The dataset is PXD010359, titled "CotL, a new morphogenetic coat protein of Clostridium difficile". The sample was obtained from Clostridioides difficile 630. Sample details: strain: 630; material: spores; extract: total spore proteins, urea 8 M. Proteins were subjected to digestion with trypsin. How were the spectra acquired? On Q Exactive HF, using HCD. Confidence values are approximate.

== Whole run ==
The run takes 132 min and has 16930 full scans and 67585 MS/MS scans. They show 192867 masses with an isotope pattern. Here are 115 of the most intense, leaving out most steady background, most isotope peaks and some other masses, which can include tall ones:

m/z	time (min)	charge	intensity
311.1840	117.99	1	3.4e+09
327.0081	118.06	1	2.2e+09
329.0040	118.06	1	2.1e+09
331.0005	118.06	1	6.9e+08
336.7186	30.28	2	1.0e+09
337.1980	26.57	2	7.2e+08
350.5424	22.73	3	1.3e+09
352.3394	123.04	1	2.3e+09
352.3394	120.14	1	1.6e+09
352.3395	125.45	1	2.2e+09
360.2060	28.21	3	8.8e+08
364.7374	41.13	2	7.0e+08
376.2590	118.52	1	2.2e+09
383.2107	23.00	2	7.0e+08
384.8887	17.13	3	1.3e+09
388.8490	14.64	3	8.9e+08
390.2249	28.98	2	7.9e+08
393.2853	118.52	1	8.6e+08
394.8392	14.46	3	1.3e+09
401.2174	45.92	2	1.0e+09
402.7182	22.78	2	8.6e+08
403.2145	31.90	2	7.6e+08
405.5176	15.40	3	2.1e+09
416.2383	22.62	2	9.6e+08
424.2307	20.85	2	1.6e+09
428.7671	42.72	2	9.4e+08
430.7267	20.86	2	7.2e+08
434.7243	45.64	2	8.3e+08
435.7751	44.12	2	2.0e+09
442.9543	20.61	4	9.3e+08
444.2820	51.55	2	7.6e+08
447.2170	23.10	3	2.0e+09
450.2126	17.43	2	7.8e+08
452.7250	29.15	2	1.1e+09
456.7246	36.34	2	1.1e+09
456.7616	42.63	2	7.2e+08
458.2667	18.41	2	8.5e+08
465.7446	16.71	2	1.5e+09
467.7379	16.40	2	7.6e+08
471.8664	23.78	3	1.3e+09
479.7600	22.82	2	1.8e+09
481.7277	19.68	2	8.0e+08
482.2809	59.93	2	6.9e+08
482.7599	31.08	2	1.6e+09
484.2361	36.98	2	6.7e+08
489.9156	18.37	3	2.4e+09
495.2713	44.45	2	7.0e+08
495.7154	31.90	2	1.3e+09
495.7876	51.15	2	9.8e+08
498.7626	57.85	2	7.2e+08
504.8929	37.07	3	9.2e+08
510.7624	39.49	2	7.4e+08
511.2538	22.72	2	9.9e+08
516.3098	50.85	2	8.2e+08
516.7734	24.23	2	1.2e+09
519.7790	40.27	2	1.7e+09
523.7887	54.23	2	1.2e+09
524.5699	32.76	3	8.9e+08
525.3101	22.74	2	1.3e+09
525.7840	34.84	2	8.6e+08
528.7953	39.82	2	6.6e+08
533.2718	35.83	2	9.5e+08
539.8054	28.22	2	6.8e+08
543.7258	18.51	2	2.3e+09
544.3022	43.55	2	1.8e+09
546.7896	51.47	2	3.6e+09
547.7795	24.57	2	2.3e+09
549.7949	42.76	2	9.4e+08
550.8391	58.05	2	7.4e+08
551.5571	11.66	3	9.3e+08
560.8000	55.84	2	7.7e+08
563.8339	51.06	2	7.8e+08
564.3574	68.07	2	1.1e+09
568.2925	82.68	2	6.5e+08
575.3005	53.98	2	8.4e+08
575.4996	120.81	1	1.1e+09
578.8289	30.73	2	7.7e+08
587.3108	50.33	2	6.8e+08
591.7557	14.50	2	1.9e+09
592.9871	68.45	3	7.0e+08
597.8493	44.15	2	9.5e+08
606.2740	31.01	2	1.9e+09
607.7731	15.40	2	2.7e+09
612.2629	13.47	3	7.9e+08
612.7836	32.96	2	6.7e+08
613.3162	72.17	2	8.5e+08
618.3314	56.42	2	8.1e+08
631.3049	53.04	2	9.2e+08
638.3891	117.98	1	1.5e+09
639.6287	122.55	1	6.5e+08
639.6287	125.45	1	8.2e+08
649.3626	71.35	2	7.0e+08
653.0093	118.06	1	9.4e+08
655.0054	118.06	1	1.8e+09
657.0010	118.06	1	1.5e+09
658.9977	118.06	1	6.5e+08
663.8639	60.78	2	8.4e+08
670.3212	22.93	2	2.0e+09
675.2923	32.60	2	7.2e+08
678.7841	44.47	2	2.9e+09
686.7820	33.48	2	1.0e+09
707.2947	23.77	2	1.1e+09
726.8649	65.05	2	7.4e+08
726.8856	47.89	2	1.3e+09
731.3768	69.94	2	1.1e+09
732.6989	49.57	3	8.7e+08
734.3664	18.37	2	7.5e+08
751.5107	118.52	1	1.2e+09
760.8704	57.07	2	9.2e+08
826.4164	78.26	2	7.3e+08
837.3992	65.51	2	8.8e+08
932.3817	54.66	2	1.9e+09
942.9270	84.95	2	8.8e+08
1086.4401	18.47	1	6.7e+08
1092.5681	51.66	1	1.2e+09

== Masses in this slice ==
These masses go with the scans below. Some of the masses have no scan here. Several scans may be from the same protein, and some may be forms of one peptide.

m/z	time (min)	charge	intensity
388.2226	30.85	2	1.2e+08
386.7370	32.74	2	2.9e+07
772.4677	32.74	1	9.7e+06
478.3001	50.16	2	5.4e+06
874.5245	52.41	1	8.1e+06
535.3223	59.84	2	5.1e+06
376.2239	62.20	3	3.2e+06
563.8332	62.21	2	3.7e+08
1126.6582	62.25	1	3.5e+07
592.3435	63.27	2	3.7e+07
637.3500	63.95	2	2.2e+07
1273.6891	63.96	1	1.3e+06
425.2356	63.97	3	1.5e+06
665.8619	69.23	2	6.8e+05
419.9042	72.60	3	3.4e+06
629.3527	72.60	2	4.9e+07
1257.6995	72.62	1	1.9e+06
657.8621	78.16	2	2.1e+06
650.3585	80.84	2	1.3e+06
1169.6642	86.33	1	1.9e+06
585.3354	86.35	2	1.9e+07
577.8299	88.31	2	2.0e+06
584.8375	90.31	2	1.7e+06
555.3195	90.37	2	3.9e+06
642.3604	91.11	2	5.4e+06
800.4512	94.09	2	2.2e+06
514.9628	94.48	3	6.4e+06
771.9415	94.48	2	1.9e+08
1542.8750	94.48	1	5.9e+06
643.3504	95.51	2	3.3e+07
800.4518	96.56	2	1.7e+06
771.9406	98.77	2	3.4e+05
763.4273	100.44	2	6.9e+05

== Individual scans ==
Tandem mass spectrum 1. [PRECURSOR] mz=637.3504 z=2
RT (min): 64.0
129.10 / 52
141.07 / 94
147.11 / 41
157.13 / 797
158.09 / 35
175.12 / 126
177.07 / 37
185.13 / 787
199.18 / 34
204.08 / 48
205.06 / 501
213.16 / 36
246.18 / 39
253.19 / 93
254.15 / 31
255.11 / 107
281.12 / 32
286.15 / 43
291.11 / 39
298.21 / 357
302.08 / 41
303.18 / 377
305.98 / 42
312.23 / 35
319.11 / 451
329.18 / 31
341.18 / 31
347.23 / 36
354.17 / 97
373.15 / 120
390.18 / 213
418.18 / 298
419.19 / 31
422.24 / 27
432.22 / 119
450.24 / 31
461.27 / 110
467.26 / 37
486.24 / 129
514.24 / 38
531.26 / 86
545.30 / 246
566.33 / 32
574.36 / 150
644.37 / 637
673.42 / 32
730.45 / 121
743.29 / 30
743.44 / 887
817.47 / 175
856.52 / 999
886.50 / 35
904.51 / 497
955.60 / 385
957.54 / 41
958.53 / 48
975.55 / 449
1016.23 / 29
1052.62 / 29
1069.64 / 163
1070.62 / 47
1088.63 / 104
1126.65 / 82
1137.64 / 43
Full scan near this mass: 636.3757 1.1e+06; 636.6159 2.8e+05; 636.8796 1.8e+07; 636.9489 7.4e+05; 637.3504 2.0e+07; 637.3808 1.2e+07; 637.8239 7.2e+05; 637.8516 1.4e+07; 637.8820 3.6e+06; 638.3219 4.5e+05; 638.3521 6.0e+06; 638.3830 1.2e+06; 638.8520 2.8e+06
Plausible peptides:
1. M[Oxidation]GNVLVVIEQR (0.99)
From: Electron transfer flavoprotein subunit alpha (etfA3, Q18AQ5)
Marked peaks: 175.12 y1; 303.18 y2; 432.22 y3; 545.30 y4; 644.37 y5; 743.44 y6; 856.52 y7; 955.60 y8; 1069.64 y9; 1126.65 y10; 205.06 b2; 319.11 b3; 418.18 b4; 531.26 b5; 158.09 y1-NH3; 286.15 y2-NH3; 1052.62 y9-NH3; 141.07 b2-CH4SO; 255.11 b3-CH4SO; 302.08 b3-NH3; 354.17 b4-CH4SO; 467.26 b5-CH4SO; 514.24 b5-NH3; 566.33 b6-CH4SO; 177.07 a2; 291.11 a3; 390.18 a4; 213.16 int. VL; 312.23 int. VLV
Likely co-fragmented peptide: ALLASSGVLNTVK (2+, m/z 636.88): 147.11 y1; 185.13 b2; 246.18 y2; 298.21 b3; 347.23 y3; 461.27 y4; 574.36 y5; 673.42 y6; 730.45 y7; 817.47 y8; 904.51 y9; 975.55 y10; 1088.63 y11

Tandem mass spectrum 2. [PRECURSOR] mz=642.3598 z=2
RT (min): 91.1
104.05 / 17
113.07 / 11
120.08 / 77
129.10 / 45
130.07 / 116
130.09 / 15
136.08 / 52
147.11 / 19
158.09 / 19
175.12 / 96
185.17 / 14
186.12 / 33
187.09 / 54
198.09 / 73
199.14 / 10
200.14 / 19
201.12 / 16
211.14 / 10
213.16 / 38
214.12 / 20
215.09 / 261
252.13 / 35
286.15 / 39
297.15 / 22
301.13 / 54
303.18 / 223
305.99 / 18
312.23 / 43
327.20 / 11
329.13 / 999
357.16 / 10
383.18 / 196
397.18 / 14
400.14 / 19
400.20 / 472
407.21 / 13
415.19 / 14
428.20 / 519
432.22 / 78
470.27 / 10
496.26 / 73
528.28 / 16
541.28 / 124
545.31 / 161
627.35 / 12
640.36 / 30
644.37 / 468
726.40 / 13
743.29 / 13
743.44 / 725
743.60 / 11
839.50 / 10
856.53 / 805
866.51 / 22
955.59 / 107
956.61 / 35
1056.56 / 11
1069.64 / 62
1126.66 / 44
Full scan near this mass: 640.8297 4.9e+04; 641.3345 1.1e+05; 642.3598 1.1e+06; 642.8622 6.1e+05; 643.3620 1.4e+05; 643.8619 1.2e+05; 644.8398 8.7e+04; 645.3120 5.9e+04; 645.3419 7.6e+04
Against scan 1, the neutral mass is about 10.02 Da heavier. Recurring here: that scan's y3, y4, y5, y6, y7, y8, y9 and y10. Shifted by that mass: scan 1's b2 to 215.09, b3 to 329.13, b4 to 428.20, b5 to 541.28.
Plausible peptides:
1. [Delta:H(2)C(2)]-MGNVLVVIEQR (0.90)
From: Electron transfer flavoprotein subunit alpha (etfA3, Q18AQ5)
Marked peaks: 175.12 y1; 303.18 y2; 432.22 y3; 545.31 y4; 644.37 y5; 743.44 y6; 856.53 y7; 955.59 y8; 1069.64 y9; 1126.66 y10; 215.09 b2; 329.13 b3; 428.20 b4; 541.28 b5; 158.09 y1-NH3; 286.15 y2-NH3; 415.19 y3-NH3; 528.28 y4-NH3; 627.35 y5-NH3; 839.50 y7-NH3; 130.07 a1; 187.09 a2; 301.13 a3; 400.20 a4; 185.17 int. VL-CO; 186.12 int. NV-CO; 199.14 int. VV; 213.16 int. VL; 214.12 int. NV; 312.23 int. VLV; 327.20 int. NVL; 104.05 imm(M)

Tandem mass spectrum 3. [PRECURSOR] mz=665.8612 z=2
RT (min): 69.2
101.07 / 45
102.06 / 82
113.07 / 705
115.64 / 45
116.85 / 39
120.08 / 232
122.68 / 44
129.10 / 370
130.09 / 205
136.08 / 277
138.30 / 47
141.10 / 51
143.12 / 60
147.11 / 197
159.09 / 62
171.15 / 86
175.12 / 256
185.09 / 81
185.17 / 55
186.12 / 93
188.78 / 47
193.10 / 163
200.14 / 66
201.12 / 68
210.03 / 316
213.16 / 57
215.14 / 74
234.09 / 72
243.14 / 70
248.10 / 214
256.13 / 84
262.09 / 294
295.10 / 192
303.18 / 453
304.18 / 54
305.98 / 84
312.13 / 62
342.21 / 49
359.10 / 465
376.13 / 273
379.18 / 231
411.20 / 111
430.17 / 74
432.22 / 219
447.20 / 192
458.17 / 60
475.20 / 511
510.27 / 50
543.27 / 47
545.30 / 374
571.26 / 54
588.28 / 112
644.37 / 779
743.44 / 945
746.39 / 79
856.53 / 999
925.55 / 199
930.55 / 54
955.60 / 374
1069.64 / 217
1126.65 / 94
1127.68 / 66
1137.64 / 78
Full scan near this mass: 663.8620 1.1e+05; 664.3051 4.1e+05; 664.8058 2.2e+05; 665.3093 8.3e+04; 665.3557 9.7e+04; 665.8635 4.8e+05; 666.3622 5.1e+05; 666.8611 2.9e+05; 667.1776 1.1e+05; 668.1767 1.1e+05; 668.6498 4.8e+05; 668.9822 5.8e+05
Compared with scan 1, this peptide measures about 57.02 Da heavier. Shared peaks include that scan's y2, y3, y4, y5, y6, y7, y8 and y9. Shifted by that mass: that scan's b2 to 262.09, b3 to 376.13, b4 to 475.20, b5 to 588.28.
Plausible peptides:
1. [Carbamidomethyl]-M[Oxidation]GNVLVVIEQR (0.70)
From: Electron transfer flavoprotein subunit alpha (etfA3, Q18AQ5), if the peptide is right
Marked peaks: 175.12 y1; 303.18 y2; 432.22 y3; 545.30 y4; 644.37 y5; 743.44 y6; 856.53 y7; 955.60 y8; 1069.64 y9; 262.09 b2; 376.13 b3; 475.20 b4; 588.28 b5; 312.13 b3-CH4SO; 359.10 b3-NH3; 411.20 b4-CH4SO; 458.17 b4-NH3; 571.26 b5-NH3; 234.09 a2; 447.20 a4; 185.17 int. VL-CO; 213.16 int. VL; 215.14 int. IE-CO; 243.14 int. IE; 101.07 imm(Q); 102.06 imm(E)

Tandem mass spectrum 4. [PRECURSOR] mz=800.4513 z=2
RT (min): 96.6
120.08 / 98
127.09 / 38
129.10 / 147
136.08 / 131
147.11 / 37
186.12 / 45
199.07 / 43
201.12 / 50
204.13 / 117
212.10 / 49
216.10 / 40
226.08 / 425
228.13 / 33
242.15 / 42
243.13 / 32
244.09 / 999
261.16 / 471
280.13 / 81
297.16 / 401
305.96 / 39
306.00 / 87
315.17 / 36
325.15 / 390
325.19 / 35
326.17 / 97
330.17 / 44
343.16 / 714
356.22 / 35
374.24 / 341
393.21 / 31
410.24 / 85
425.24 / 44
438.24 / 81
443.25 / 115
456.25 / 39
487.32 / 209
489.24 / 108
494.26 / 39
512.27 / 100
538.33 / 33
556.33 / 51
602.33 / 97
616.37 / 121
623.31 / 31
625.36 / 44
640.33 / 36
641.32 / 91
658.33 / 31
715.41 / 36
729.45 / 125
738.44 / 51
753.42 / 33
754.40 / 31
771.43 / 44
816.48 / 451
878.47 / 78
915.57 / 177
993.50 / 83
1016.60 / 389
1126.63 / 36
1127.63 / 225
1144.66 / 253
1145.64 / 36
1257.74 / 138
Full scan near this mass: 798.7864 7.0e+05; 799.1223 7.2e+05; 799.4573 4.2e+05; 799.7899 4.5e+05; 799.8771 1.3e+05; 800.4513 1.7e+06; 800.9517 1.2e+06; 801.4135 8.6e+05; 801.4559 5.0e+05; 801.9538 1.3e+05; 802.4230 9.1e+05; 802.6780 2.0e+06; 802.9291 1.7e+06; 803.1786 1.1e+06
Plausible peptides: unidentified

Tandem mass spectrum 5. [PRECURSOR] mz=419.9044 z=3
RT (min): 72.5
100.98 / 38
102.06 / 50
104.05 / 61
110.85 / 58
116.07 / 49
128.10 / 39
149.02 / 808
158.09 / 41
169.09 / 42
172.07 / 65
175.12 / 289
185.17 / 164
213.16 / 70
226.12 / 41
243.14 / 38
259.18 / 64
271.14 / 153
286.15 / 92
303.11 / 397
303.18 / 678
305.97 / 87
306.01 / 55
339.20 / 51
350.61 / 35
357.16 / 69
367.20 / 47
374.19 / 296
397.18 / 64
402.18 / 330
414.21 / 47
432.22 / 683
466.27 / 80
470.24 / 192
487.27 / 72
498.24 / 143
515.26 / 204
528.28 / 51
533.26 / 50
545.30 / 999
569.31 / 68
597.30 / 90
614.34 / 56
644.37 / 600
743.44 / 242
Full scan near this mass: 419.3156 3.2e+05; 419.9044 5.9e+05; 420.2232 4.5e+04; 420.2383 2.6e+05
Relative to scan 1, this peptide measures about 15.99 Da lighter. Shared peaks include that scan's y1, y2, y3, y4, y5 and y6. Shifted by that mass: scan 1's b3 to 303.11, b4 to 402.18, b5 to 515.26.
Plausible peptides:
1. MGNVLVVIEQR (0.99)
From: Electron transfer flavoprotein subunit alpha (etfA3, Q18AQ5)
Marked peaks: 175.12 y1; 303.18 y2; 432.22 y3; 545.30 y4; 644.37 y5; 743.44 y6; 303.11 b3; 402.18 b4; 515.26 b5; 614.34 b6; 158.09 y1-NH3; 286.15 y2-NH3; 414.21 y3-H2O; 498.24 b5-NH3; 597.30 b6-NH3; 374.19 a4; 487.27 a5; 172.07 int. GN; 185.17 int. VL-CO; 213.16 int. VL; 271.14 int. GNV; 102.06 imm(E); 104.05 imm(M)

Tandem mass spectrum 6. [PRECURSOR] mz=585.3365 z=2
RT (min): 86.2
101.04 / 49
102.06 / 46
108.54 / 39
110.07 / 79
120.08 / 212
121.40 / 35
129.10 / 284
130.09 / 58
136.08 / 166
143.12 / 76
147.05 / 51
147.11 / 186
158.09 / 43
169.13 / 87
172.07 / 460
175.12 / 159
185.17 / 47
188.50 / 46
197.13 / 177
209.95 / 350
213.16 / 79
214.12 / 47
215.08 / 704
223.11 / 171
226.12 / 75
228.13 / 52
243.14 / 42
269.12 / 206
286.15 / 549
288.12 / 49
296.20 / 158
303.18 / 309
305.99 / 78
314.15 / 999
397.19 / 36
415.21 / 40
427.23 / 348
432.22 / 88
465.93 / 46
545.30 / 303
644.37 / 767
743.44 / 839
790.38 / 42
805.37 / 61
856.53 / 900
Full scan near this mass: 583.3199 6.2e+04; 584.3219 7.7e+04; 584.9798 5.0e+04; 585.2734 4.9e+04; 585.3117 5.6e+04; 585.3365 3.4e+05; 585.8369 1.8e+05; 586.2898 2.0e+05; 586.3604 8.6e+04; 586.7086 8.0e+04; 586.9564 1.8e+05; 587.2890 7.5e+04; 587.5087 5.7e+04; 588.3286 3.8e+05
Compared with scan 5, this peptide measures about 88.03 Da lighter. Recurring here: that scan's y1, y2, y3, y4, y5 and y6. Shifted by that mass: scan 5's b3 to 215.08 (b2 here), b4 to 314.15 (b3 here), b5 to 427.23 (b4 here).
Plausible peptides:
1. [Carbamyl]-GNVLVVIEQR (0.85)
From: Electron transfer flavoprotein subunit alpha (etfA3, Q18AQ5)
Marked peaks: 175.12 y1; 303.18 y2; 432.22 y3; 545.30 y4; 644.37 y5; 743.44 y6; 856.53 y7; 101.04 b1; 215.08 b2; 314.15 b3; 427.23 b4; 158.09 y1-NH3; 286.15 a3; 185.17 int. VL-CO; 213.16 int. VL; 214.12 int. NV; 243.14 int. IE; 102.06 imm(E)

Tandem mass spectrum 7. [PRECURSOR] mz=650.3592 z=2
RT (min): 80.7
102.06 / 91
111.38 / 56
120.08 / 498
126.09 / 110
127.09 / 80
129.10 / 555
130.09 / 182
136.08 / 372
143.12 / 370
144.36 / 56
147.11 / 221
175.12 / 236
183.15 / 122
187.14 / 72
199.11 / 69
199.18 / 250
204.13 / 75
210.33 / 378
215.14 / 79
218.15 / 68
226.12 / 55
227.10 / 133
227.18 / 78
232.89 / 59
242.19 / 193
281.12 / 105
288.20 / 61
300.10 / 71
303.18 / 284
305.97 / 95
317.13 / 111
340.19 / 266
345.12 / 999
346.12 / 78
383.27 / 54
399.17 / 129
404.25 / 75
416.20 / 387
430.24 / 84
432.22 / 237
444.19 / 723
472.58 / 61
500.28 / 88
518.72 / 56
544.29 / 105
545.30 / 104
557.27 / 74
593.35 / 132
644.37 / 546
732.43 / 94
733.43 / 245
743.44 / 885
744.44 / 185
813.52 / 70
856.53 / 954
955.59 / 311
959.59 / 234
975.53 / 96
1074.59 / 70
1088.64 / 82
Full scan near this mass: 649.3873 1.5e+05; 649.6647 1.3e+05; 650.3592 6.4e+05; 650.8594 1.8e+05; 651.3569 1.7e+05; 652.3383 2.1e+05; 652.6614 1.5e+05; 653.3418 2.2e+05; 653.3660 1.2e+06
Relative to scan 5, the neutral mass is about 42.01 Da heavier. Recurring here: scan 5's y1, y2, y3, y4, y5 and y6. Shifted by that mass: scan 5's b3 to 345.12, b4 to 444.19, b5 to 557.27.
Plausible peptides:
1. [Acetyl]-MGNVLVVIEQR (0.99)
From: Electron transfer flavoprotein subunit alpha (etfA3, Q18AQ5)
Marked peaks: 175.12 y1; 303.18 y2; 432.22 y3; 545.30 y4; 644.37 y5; 743.44 y6; 856.53 y7; 955.59 y8; 345.12 b3; 444.19 b4; 557.27 b5; 317.13 a3; 416.20 a4; 102.06 imm(E)

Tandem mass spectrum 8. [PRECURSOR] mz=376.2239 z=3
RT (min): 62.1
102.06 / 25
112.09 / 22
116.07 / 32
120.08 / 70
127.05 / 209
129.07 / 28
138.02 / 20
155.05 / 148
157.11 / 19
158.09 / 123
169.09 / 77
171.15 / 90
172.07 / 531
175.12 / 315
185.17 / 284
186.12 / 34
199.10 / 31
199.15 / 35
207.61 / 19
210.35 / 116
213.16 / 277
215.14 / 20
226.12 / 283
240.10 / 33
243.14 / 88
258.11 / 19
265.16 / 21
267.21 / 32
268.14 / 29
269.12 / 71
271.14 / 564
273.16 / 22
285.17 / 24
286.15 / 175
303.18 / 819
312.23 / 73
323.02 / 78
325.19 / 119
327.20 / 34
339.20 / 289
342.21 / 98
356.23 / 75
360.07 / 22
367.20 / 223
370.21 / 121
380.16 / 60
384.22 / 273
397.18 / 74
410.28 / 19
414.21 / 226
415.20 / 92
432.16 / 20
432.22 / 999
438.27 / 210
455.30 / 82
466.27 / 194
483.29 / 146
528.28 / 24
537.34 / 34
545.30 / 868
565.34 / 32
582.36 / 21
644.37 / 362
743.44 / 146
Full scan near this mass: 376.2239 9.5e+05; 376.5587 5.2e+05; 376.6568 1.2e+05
Compared with scan 6, this peptide measures about 43.01 Da lighter. The peaks in common include that scan's y1, y2, y3, y4, y5 and y6. Shifted by that mass: scan 6's b2 to 172.07, b3 to 271.14, b4 to 384.22.
Plausible peptides:
1. GNVLVVIEQR (0.99)
From: Electron transfer flavoprotein subunit alpha (etfA3, Q18AQ5)
Marked peaks: 175.12 y1; 303.18 y2; 432.22 y3; 545.30 y4; 273.16 y4++; 644.37 y5; 743.44 y6; 172.07 b2; 271.14 b3; 384.22 b4; 483.29 b5; 582.36 b6; 157.11 y1-H2O; 158.09 y1-NH3; 285.17 y2-H2O; 286.15 y2-NH3; 414.21 y3-H2O; 415.20 y3-NH3; 207.61 y3-H2O++; 528.28 y4-NH3; 155.05 b2-NH3; 367.20 b4-NH3; 466.27 b5-NH3; 565.34 b6-NH3; 243.14 a3; 356.23 a4; 455.30 a5; 171.15 int. VV-CO; 185.17 int. VL-CO; 199.15 int. VV; 213.16 int. VL; 240.10 int. EQ-H2O; 258.11 int. EQ; 312.23 int. VLV; 327.20 int. NVL; 102.06 imm(E); 112.09 imm(R-NH3)

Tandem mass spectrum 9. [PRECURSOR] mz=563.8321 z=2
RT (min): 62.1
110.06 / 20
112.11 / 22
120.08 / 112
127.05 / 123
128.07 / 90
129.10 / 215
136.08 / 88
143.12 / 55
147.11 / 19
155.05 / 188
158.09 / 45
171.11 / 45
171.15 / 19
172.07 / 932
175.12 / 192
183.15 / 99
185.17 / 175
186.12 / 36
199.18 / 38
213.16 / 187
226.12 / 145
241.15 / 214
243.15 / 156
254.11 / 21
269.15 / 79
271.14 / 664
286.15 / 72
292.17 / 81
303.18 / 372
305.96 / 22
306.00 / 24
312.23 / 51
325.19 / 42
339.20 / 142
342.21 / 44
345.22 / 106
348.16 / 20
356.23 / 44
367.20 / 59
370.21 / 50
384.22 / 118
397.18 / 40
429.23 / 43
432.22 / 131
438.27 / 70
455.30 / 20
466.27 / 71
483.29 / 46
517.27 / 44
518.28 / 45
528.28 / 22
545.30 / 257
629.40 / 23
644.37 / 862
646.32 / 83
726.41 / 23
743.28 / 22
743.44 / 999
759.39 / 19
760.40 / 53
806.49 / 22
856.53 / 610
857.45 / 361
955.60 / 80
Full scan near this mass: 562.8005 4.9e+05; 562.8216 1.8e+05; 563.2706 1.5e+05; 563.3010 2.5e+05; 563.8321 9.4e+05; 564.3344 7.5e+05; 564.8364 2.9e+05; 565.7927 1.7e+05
The same neutral mass as scan 8, in a different charge state and at about the same time. The peaks in common include that scan's b4, b5, y1, y2, y3, y4, y5 and y6.
Plausible peptides:
1. GNVLVVIEQR (0.99)
From: Electron transfer flavoprotein subunit alpha (etfA3, Q18AQ5)
Marked peaks: 175.12 y1; 303.18 y2; 432.22 y3; 545.30 y4; 644.37 y5; 743.44 y6; 856.53 y7; 955.60 y8; 172.07 b2; 271.14 b3; 384.22 b4; 483.29 b5; 158.09 y1-NH3; 286.15 y2-NH3; 528.28 y4-NH3; 726.41 y6-NH3; 155.05 b2-NH3; 254.11 b3-NH3; 367.20 b4-NH3; 466.27 b5-NH3; 243.15 a3; 356.23 a4; 455.30 a5; 185.17 int. VL-CO; 213.16 int. VL; 312.23 int. VLV

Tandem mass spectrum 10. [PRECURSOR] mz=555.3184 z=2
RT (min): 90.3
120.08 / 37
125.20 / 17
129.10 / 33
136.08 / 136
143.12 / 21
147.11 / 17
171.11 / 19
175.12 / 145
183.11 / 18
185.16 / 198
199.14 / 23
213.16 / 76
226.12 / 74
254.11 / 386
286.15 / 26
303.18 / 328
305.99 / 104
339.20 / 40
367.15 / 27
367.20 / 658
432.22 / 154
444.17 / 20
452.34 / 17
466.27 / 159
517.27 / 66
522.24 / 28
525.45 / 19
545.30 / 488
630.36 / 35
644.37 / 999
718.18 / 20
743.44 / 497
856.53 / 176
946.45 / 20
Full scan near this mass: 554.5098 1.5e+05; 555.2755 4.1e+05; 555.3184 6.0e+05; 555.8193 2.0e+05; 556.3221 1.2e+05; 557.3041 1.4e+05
Relative to scan 9, this peptide measures about 17.03 Da lighter. The peaks in common include that scan's y1, y2, y3, y4, y5, y6 and y7. Moved by the same mass: that scan's b3 to 254.11, b4 to 367.20, b5 to 466.27.
Plausible peptides:
1. GN[Ammonia-loss]VLVVIEQR (0.70)
From: Electron transfer flavoprotein subunit alpha (etfA3, Q18AQ5), if the peptide is right
Marked peaks: 175.12 y1; 303.18 y2; 432.22 y3; 545.30 y4; 644.37 y5; 743.44 y6; 856.53 y7; 254.11 b3; 367.20 b4; 466.27 b5; 286.15 y2-NH3; 226.12 a3; 339.20 a4; 185.16 int. VL-CO; 199.14 int. VV; 213.16 int. VL

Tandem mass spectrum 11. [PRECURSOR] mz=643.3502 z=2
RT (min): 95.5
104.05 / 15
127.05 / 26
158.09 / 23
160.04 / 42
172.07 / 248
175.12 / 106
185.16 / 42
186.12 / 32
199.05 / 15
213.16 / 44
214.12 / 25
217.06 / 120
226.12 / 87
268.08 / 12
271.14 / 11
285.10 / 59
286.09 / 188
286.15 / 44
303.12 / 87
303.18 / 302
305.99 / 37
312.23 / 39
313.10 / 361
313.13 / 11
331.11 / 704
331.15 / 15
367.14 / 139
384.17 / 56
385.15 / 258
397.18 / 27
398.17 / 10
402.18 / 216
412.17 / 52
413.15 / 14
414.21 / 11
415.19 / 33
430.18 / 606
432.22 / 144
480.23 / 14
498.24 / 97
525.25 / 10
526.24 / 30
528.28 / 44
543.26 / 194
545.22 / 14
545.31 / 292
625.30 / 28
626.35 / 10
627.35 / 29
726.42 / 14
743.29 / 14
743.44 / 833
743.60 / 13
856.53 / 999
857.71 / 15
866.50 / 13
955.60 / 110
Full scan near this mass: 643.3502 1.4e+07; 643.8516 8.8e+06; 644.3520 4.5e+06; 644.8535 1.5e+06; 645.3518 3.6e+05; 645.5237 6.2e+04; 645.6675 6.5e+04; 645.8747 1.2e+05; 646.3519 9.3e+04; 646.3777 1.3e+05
Against scan 5, this peptide measures about 27.99 Da heavier. Shared peaks include that scan's y1, y2, y3, y4 and y6. Moved by the same mass: scan 5's b3 to 331.11, b4 to 430.18, b5 to 543.26.
Plausible peptides:
1. [Formyl]-MGNVLVVIEQR (0.80)
From: Electron transfer flavoprotein subunit alpha (etfA3, Q18AQ5), if the peptide is right
Marked peaks: 175.12 y1; 303.18 y2; 432.22 y3; 545.31 y4; 743.44 y6; 856.53 y7; 955.60 y8; 160.04 b1; 217.06 b2; 331.11 b3; 430.18 b4; 543.26 b5; 158.09 y1-NH3; 286.15 y2-NH3; 414.21 y3-H2O; 415.19 y3-NH3; 528.28 y4-NH3; 627.35 y5-NH3; 726.42 y6-NH3; 199.05 b2-H2O; 313.10 b3-H2O; 412.17 b4-H2O; 413.15 b4-NH3; 525.25 b5-H2O; 526.24 b5-NH3; 625.30 b6-NH3; 402.18 a4; 172.07 int. GN; 185.16 int. VL-CO; 186.12 int. NV-CO; 213.16 int. VL; 214.12 int. NV; 271.14 int. GNV; 312.23 int. VLV; 104.05 imm(M)

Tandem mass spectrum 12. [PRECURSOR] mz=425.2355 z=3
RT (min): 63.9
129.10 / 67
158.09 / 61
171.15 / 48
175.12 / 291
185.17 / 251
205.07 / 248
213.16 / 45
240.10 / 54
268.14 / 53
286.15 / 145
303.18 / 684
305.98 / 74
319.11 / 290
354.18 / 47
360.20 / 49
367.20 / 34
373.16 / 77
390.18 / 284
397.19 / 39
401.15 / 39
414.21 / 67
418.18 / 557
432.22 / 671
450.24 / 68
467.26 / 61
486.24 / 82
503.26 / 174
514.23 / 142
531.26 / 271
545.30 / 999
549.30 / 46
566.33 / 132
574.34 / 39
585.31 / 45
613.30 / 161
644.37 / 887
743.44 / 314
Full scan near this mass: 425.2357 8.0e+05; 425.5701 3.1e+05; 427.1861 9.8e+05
Same neutral mass as scan 1, at another charge and at about the same time. The peaks in common include that scan's b4, b5, y1, y2, y3, y4, y5 and y6.
Plausible peptides:
1. M[Oxidation]GNVLVVIEQR (0.99)
From: Electron transfer flavoprotein subunit alpha (etfA3, Q18AQ5)
Marked peaks: 175.12 y1; 303.18 y2; 432.22 y3; 545.30 y4; 644.37 y5; 743.44 y6; 205.07 b2; 319.11 b3; 418.18 b4; 531.26 b5; 158.09 y1-NH3; 286.15 y2-NH3; 414.21 y3-H2O; 354.18 b4-CH4SO; 401.15 b4-NH3; 467.26 b5-CH4SO; 514.23 b5-NH3; 566.33 b6-CH4SO; 613.30 b6-NH3; 390.18 a4; 503.26 a5; 185.17 int. VL-CO; 213.16 int. VL

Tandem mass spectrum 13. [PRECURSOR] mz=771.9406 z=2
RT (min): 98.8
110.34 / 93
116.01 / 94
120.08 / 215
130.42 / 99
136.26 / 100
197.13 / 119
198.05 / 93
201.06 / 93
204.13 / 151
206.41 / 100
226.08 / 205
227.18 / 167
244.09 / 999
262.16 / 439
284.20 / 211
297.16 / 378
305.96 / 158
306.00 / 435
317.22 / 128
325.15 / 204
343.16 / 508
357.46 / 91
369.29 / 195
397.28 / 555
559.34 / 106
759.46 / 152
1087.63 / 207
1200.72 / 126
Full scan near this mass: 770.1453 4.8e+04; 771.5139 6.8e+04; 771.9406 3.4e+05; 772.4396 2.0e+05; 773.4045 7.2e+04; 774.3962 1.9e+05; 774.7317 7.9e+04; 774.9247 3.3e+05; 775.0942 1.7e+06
Plausible peptides:
1. ENVIQTVSLELLGK (0.99)
From: Electron transfer flavoprotein subunit alpha (etfA3, Q18AQ5)
Marked peaks: 204.13 y2; 317.22 y3; 559.34 y5; 759.46 y7; 1087.63 y10; 1200.72 y11; 244.09 b2; 343.16 b3; 226.08 b2-H2O; 325.15 b3-H2O; 227.18 int. LL; 284.20 int. LLG

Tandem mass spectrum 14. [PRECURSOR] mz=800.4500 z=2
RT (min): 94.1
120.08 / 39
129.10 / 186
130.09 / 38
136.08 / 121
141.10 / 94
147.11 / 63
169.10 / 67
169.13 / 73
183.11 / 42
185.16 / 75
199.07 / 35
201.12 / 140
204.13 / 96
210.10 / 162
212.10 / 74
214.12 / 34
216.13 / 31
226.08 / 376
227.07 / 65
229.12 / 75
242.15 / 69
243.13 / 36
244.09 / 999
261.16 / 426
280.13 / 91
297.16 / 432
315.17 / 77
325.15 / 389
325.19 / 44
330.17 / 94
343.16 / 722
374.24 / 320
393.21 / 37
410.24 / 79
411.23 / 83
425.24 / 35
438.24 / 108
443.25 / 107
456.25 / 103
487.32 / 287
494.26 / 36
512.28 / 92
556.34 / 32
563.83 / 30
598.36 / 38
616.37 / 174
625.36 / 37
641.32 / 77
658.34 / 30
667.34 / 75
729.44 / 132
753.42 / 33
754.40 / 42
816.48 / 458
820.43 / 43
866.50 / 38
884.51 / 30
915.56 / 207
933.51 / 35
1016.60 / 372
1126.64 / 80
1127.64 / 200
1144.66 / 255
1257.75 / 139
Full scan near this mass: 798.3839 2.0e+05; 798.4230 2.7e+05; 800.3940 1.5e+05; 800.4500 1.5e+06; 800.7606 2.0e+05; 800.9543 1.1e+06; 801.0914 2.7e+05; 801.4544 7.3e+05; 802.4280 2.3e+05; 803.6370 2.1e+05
Plausible peptides: none found

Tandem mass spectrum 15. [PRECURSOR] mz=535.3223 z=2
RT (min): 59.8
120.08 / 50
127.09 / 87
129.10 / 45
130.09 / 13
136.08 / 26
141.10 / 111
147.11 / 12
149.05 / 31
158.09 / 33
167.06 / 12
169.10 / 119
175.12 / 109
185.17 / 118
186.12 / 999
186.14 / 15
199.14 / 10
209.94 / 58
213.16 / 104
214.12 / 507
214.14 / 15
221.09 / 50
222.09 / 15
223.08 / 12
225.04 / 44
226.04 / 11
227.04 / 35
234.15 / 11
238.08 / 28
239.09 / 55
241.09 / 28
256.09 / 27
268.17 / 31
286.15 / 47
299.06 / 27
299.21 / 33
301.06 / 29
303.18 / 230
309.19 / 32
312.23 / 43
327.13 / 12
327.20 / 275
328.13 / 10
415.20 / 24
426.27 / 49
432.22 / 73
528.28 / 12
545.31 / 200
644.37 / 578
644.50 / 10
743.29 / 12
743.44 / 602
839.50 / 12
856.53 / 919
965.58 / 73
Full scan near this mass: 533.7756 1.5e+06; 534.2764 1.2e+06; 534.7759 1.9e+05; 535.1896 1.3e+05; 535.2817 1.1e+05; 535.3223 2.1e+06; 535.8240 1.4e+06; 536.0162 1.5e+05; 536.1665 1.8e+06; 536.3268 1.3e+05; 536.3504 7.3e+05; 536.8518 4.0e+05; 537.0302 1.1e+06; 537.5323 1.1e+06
Compared with scan 9, this peptide measures about 57.02 Da lighter. Shared peaks include scan 9's y1, y2, y3, y4, y5, y6 and y7. Moved by the same mass: that scan's b3 to 214.12 (b2 here), b4 to 327.20 (b3 here), b5 to 426.27 (b4 here).
Plausible peptides:
1. NVLVVIEQR (0.99)
From: Electron transfer flavoprotein subunit alpha (etfA3, Q18AQ5)
Marked peaks: 175.12 y1; 303.18 y2; 432.22 y3; 545.31 y4; 644.37 y5; 743.44 y6; 856.53 y7; 214.12 b2; 327.20 b3; 426.27 b4; 158.09 y1-NH3; 286.15 y2-NH3; 415.20 y3-NH3; 528.28 y4-NH3; 839.50 y7-NH3; 309.19 b3-H2O; 186.12 a2; 299.21 a3; 185.17 int. VL-CO; 199.14 int. VV; 213.16 int. VL; 312.23 int. VLV

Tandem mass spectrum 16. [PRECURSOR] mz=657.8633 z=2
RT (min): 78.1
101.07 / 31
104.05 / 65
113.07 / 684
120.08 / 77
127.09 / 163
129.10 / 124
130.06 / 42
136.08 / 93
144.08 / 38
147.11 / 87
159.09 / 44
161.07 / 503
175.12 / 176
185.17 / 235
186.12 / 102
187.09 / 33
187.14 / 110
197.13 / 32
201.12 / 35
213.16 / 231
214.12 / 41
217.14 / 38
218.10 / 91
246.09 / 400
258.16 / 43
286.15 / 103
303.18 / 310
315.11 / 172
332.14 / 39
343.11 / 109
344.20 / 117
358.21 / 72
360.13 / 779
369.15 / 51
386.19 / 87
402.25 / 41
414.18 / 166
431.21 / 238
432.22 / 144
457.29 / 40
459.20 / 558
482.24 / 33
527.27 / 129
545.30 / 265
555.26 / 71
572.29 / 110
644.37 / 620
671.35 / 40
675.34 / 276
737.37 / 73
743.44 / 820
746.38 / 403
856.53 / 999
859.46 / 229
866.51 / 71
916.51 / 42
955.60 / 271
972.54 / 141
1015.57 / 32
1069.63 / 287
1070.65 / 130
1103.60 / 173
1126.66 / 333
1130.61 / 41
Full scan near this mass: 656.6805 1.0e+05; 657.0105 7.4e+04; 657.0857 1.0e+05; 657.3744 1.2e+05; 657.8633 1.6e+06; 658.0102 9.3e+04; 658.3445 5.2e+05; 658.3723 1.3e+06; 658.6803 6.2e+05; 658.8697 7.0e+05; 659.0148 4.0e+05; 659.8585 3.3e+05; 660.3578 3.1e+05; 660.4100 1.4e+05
Relative to scan 5, the neutral mass is about 57.02 Da heavier. Shared peaks include scan 5's y1, y2, y3, y4, y5 and y6. Shifted by that mass: that scan's b3 to 360.13, b4 to 459.20, b5 to 572.29, b6 to 671.35.
Plausible peptides:
1. [Carbamidomethyl]-MGNVLVVIEQR (0.80)
2. M[Carbamidomethyl]GNVLVVIEQR (0.05)
The peaks do not settle the modification site.
From: Electron transfer flavoprotein subunit alpha (etfA3, Q18AQ5)
Marked peaks under the best match: 175.12 y1; 303.18 y2; 432.22 y3; 545.30 y4; 644.37 y5; 743.44 y6; 856.53 y7; 955.60 y8; 1069.63 y9; 1126.66 y10; 246.09 b2; 360.13 b3; 459.20 b4; 572.29 b5; 671.35 b6; 286.15 y2-NH3; 343.11 b3-NH3; 555.26 b5-NH3; 161.07 a1; 218.10 a2; 332.14 a3; 431.21 a4; 185.17 int. VL-CO; 186.12 int. NV-CO; 213.16 int. VL; 214.12 int. NV; 101.07 imm(Q); 104.05 imm(M)

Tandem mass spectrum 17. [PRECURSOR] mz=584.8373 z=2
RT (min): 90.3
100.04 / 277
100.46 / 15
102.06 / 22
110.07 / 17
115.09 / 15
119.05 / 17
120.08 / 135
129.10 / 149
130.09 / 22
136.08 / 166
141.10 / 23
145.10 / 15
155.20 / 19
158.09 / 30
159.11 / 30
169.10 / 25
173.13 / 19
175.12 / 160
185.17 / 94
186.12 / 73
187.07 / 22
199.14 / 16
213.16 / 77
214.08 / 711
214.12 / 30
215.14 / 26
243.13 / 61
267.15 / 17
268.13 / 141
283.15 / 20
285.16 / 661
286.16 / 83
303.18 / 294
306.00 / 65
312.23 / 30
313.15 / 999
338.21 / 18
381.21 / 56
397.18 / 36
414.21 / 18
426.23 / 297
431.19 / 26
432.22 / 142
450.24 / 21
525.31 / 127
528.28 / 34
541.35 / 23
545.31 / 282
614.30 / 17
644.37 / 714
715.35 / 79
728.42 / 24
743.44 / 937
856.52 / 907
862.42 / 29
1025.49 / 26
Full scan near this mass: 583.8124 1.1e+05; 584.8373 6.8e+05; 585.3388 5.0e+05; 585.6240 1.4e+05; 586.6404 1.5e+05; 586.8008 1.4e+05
Against scan 8, the neutral mass is about 42.01 Da heavier. Shared peaks include that scan's y1, y2, y3, y4, y5 and y6. Shifted by that mass: scan 8's b2 to 214.08, b3 to 313.15, b4 to 426.23, b5 to 525.31.
Plausible peptides:
1. [Acetyl]-GNVLVVIEQR (0.99)
From: Electron transfer flavoprotein subunit alpha (etfA3, Q18AQ5)
Marked peaks: 175.12 y1; 303.18 y2; 432.22 y3; 545.31 y4; 644.37 y5; 743.44 y6; 856.52 y7; 100.04 b1; 214.08 b2; 313.15 b3; 426.23 b4; 525.31 b5; 158.09 y1-NH3; 414.21 y3-H2O; 528.28 y4-NH3; 285.16 a3; 185.17 int. VL-CO; 186.12 int. NV-CO; 199.14 int. VV; 213.16 int. VL; 214.12 int. NV; 215.14 int. IE-CO; 243.13 int. IE; 312.23 int. VLV; 102.06 imm(E)

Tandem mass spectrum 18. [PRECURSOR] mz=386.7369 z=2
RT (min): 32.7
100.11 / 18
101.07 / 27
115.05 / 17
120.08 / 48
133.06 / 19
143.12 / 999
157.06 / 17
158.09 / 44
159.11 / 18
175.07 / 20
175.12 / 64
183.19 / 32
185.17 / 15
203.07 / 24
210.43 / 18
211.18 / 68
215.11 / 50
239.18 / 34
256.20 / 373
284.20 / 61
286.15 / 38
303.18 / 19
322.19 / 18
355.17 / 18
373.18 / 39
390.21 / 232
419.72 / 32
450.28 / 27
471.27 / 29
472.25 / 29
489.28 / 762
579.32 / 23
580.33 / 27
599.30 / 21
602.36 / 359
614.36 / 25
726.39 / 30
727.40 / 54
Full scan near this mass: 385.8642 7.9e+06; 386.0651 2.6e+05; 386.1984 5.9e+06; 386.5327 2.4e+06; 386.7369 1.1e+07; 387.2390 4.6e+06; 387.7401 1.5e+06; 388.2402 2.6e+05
Plausible peptides:
1. GIIVSAGR (0.99)
From: a variant or close relative of Electron transfer flavoprotein subunit alpha (etfA3, Q18AQ5)
Marked peaks: 175.12 y1; 303.18 y3; 390.21 y4; 489.28 y5; 602.36 y6; 284.20 b3; 158.09 y1-NH3; 215.11 y2-NH3; 286.15 y3-NH3; 373.18 y4-NH3; 471.27 y5-H2O; 472.25 y5-NH3; 143.12 a2; 256.20 a3

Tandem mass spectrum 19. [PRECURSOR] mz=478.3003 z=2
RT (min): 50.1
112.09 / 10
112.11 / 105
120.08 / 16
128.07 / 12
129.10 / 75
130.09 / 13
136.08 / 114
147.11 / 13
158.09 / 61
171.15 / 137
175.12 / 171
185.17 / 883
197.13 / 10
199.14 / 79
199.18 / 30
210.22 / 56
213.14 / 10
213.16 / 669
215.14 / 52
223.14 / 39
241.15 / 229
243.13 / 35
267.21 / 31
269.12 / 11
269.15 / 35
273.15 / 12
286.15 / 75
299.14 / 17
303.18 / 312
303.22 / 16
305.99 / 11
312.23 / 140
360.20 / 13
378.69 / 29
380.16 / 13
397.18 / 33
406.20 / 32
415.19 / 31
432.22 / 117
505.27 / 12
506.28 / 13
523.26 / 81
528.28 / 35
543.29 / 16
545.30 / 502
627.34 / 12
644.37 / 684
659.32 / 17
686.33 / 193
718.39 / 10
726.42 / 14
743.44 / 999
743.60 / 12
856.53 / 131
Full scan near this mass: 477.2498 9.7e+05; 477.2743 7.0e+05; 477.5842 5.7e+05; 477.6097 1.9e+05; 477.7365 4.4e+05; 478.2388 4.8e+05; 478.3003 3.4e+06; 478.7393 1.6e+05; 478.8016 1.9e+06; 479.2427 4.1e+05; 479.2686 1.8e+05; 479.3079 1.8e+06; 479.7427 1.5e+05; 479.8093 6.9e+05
Compared with scan 15, this peptide measures about 114.04 Da lighter. Shared peaks include that scan's y1, y2, y3, y4, y5, y6 and y7. Shifted by that mass: that scan's b3 to 213.16 (b2 here), b4 to 312.23 (b3 here).
Plausible peptides:
1. VLVVIEQR (0.99)
From: Electron transfer flavoprotein subunit alpha (etfA3, Q18AQ5)
Marked peaks: 175.12 y1; 303.18 y2; 432.22 y3; 545.30 y4; 273.15 y4++; 644.37 y5; 743.44 y6; 856.53 y7; 213.16 b2; 312.23 b3; 158.09 y1-NH3; 286.15 y2-NH3; 415.19 y3-NH3; 528.28 y4-NH3; 627.34 y5-NH3; 726.42 y6-NH3; 185.17 a2; 171.15 int. VV-CO; 199.14 int. VV; 215.14 int. IE-CO; 243.13 int. IE; 112.09 imm(R-NH3)

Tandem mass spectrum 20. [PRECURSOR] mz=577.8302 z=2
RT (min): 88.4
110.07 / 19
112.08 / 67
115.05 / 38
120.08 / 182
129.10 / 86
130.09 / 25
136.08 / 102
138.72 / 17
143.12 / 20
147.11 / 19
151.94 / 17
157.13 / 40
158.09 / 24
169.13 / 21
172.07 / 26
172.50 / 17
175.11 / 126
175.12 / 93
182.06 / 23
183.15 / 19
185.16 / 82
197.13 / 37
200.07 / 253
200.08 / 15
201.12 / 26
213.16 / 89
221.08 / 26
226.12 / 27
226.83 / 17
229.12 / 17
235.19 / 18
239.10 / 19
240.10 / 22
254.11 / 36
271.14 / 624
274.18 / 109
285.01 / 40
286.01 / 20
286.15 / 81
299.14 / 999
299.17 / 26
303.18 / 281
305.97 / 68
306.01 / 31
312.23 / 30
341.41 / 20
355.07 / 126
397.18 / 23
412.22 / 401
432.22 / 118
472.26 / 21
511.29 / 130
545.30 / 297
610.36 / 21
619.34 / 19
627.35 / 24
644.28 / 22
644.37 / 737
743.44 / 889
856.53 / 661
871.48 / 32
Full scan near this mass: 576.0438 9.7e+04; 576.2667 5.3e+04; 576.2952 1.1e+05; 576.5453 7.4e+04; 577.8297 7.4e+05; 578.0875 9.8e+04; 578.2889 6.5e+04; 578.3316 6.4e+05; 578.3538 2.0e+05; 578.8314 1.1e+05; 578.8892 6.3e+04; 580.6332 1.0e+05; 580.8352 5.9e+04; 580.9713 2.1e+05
Against scan 8, the neutral mass is about 28.00 Da heavier. Recurring here: scan 8's y1, y2, y3, y4, y5 and y6. Moved by the same mass: that scan's b2 to 200.07, b3 to 299.14, b4 to 412.22, b5 to 511.29, b6 to 610.36.
Plausible peptides:
1. [Formyl]-GNVLVVIEQR (0.90)
From: Electron transfer flavoprotein subunit alpha (etfA3, Q18AQ5)
Marked peaks: 175.12 y1; 303.18 y2; 432.22 y3; 545.30 y4; 644.37 y5; 743.44 y6; 856.53 y7; 200.07 b2; 299.14 b3; 412.22 b4; 511.29 b5; 610.36 b6; 158.09 y1-NH3; 286.15 y2-NH3; 182.06 b2-H2O; 172.07 a2; 271.14 a3; 185.16 int. VL-CO; 213.16 int. VL; 312.23 int. VLV

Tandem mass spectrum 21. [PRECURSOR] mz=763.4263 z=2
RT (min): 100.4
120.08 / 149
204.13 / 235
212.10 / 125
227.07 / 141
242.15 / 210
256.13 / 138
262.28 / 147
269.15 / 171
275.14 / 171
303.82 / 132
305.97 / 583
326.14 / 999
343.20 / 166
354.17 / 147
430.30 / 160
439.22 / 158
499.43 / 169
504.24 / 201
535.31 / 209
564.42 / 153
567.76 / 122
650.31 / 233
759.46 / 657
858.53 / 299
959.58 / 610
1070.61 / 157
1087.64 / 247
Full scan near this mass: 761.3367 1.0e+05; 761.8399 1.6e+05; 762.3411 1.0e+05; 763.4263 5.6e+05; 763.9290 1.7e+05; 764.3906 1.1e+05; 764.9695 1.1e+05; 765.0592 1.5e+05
Compared with scan 13, this peptide measures about 17.03 Da lighter. The peaks in common include that scan's y2, y7 and y10. Shifted by that mass: scan 13's b2 to 227.07, b3 to 326.14.
Plausible peptides:
1. EN[Ammonia-loss]VIQTVSLELLGK (0.75)
From: Electron transfer flavoprotein subunit alpha (etfA3, Q18AQ5), if the peptide is right
Marked peaks: 204.13 y2; 430.30 y4; 759.46 y7; 858.53 y8; 959.58 y9; 1087.64 y10; 227.07 b2; 326.14 b3; 439.22 b4; 1070.61 y10-NH3; 535.31 y10-H2O++; 650.31 b6-H2O; 242.15 int. IQ; 343.20 int. IQT

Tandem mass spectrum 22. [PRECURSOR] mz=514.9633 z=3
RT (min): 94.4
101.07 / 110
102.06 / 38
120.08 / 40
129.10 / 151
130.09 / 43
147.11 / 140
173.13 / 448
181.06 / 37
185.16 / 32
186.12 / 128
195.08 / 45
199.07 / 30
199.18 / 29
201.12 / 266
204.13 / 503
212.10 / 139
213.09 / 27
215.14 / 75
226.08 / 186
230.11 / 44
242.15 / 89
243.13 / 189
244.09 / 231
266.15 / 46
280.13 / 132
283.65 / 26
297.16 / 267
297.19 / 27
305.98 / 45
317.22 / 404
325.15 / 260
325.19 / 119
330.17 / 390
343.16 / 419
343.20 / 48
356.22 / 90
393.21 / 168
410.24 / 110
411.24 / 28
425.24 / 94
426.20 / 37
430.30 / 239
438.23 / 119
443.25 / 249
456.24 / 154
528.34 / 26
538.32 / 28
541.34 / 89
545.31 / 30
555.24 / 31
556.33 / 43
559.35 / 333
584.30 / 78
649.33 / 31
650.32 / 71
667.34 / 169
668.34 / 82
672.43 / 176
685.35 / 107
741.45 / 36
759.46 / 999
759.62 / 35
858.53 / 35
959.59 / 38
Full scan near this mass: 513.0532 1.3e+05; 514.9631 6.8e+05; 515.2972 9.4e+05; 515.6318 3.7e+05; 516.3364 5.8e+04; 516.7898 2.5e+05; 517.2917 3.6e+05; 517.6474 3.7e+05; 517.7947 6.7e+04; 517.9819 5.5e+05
Same neutral mass as scan 13, at another charge, but 4 min earlier. Shared peaks include that scan's b2, b3, y2, y3, y5 and y7.
Plausible peptides:
1. ENVIQTVSLELLGK (0.99)
From: Electron transfer flavoprotein subunit alpha (etfA3, Q18AQ5)
Marked peaks: 147.11 y1; 204.13 y2; 317.22 y3; 430.30 y4; 559.35 y5; 672.43 y6; 759.46 y7; 858.53 y8; 959.59 y9; 244.09 b2; 343.16 b3; 456.24 b4; 584.30 b5; 685.35 b6; 129.10 y1-H2O; 130.09 y1-NH3; 186.12 y2-H2O; 541.34 y5-H2O; 741.45 y7-H2O; 226.08 b2-H2O; 325.15 b3-H2O; 438.23 b4-H2O; 667.34 b6-H2O; 102.06 a1; 173.13 int. TV-CO; 201.12 int. TV; 212.10 int. QT-H2O; 215.14 int. LE-CO; 230.11 int. QT; 242.15 int. IQ; 243.13 int. LE; 325.19 int. IQT-H2O; 330.17 int. SLE; 343.20 int. IQT; 356.22 int. LEL; 443.25 int. SLEL; 101.07 imm(Q)

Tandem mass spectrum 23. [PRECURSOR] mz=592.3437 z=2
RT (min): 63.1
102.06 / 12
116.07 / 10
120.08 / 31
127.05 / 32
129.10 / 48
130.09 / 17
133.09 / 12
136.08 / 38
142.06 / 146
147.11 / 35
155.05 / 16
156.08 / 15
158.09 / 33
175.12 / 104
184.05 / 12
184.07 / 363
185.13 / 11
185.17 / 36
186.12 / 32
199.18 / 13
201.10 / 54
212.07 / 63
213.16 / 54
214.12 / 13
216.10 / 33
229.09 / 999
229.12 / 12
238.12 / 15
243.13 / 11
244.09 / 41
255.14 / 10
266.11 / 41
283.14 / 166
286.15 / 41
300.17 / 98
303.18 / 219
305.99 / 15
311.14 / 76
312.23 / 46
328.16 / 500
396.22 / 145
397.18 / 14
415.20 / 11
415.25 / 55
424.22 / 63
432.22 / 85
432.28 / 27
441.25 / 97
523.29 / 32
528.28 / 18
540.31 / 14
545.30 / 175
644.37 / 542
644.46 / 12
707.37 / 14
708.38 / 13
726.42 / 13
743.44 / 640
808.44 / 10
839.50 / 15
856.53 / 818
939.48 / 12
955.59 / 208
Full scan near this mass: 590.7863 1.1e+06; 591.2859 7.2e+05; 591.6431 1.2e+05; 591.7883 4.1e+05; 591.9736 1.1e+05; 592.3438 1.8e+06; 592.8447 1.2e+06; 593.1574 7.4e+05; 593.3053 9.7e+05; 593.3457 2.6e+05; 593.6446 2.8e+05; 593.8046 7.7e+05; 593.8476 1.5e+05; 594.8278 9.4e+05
Against scan 8, this peptide measures about 57.02 Da heavier. Shared peaks include that scan's y1, y2, y3, y4, y5 and y6. Moved by the same mass: that scan's b2 to 229.09, b3 to 328.16, b4 to 441.25, b5 to 540.31.
Plausible peptides:
1. [Carbamidomethyl]-GNVLVVIEQR (0.55)
From: Electron transfer flavoprotein subunit alpha (etfA3, Q18AQ5), if the peptide is right
Marked peaks: 175.12 y1; 303.18 y2; 432.22 y3; 545.30 y4; 644.37 y5; 743.44 y6; 856.53 y7; 955.59 y8; 229.09 b2; 328.16 b3; 441.25 b4; 540.31 b5; 158.09 y1-NH3; 286.15 y2-NH3; 415.20 y3-NH3; 528.28 y4-NH3; 726.42 y6-NH3; 839.50 y7-NH3; 212.07 b2-NH3; 311.14 b3-NH3; 424.22 b4-NH3; 523.29 b5-NH3; 201.10 a2; 300.17 a3; 185.17 int. VL-CO; 186.12 int. NV-CO; 213.16 int. VL; 214.12 int. NV; 243.13 int. IE; 312.23 int. VLV; 102.06 imm(E)

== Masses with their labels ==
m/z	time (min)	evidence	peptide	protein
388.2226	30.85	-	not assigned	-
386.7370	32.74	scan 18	GIIVSAGR	a variant or close relative of etfA3
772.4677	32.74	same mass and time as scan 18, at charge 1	GIIVSAGR	a variant or close relative of etfA3
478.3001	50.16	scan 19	VLVVIEQR	etfA3
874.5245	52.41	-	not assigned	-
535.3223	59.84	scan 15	NVLVVIEQR	etfA3
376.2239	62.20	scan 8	GNVLVVIEQR	etfA3
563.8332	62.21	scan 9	GNVLVVIEQR	etfA3
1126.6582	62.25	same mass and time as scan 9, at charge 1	GNVLVVIEQR	etfA3
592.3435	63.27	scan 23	[Carbamidomethyl]-GNVLVVIEQR (uncertain)	etfA3, if the peptide is right
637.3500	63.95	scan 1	M[Oxidation]GNVLVVIEQR	etfA3
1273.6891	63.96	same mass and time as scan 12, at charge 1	M[Oxidation]GNVLVVIEQR	etfA3
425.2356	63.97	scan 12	M[Oxidation]GNVLVVIEQR	etfA3
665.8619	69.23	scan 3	[Carbamidomethyl]-M[Oxidation]GNVLVVIEQR (uncertain)	etfA3, if the peptide is right
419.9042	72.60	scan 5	MGNVLVVIEQR	etfA3
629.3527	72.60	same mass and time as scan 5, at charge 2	MGNVLVVIEQR	etfA3
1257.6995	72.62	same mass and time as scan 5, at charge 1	MGNVLVVIEQR	etfA3
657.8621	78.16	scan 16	[Carbamidomethyl]-MGNVLVVIEQR (site uncertain)	etfA3
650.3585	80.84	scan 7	[Acetyl]-MGNVLVVIEQR	etfA3
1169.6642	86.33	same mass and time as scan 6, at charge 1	[Carbamyl]-GNVLVVIEQR	etfA3
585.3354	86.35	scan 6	[Carbamyl]-GNVLVVIEQR	etfA3
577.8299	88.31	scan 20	[Formyl]-GNVLVVIEQR	etfA3
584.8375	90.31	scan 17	[Acetyl]-GNVLVVIEQR	etfA3
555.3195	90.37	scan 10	GN[Ammonia-loss]VLVVIEQR (uncertain)	etfA3, if the peptide is right
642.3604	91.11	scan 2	[Delta:H(2)C(2)]-MGNVLVVIEQR	etfA3
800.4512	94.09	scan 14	not assigned	-
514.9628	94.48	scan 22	ENVIQTVSLELLGK	etfA3
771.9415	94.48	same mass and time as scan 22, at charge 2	ENVIQTVSLELLGK	etfA3
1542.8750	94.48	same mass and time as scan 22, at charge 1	ENVIQTVSLELLGK	etfA3
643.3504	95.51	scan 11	[Formyl]-MGNVLVVIEQR (uncertain)	etfA3, if the peptide is right
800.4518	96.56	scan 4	not assigned	-
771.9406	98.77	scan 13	ENVIQTVSLELLGK	etfA3
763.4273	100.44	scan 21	EN[Ammonia-loss]VIQTVSLELLGK (uncertain)	etfA3, if the peptide is right

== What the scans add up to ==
- Scans 1, 2, 5, 6, 7, 8, 9, 12, 13, 15, 16, 17, 18, 19, 20 and 22: 6 peptides of Electron transfer flavoprotein subunit alpha (etfA3, Q18AQ5) or of its close relatives. Scans 3, 10, 11, 21 and 23 may belong here too.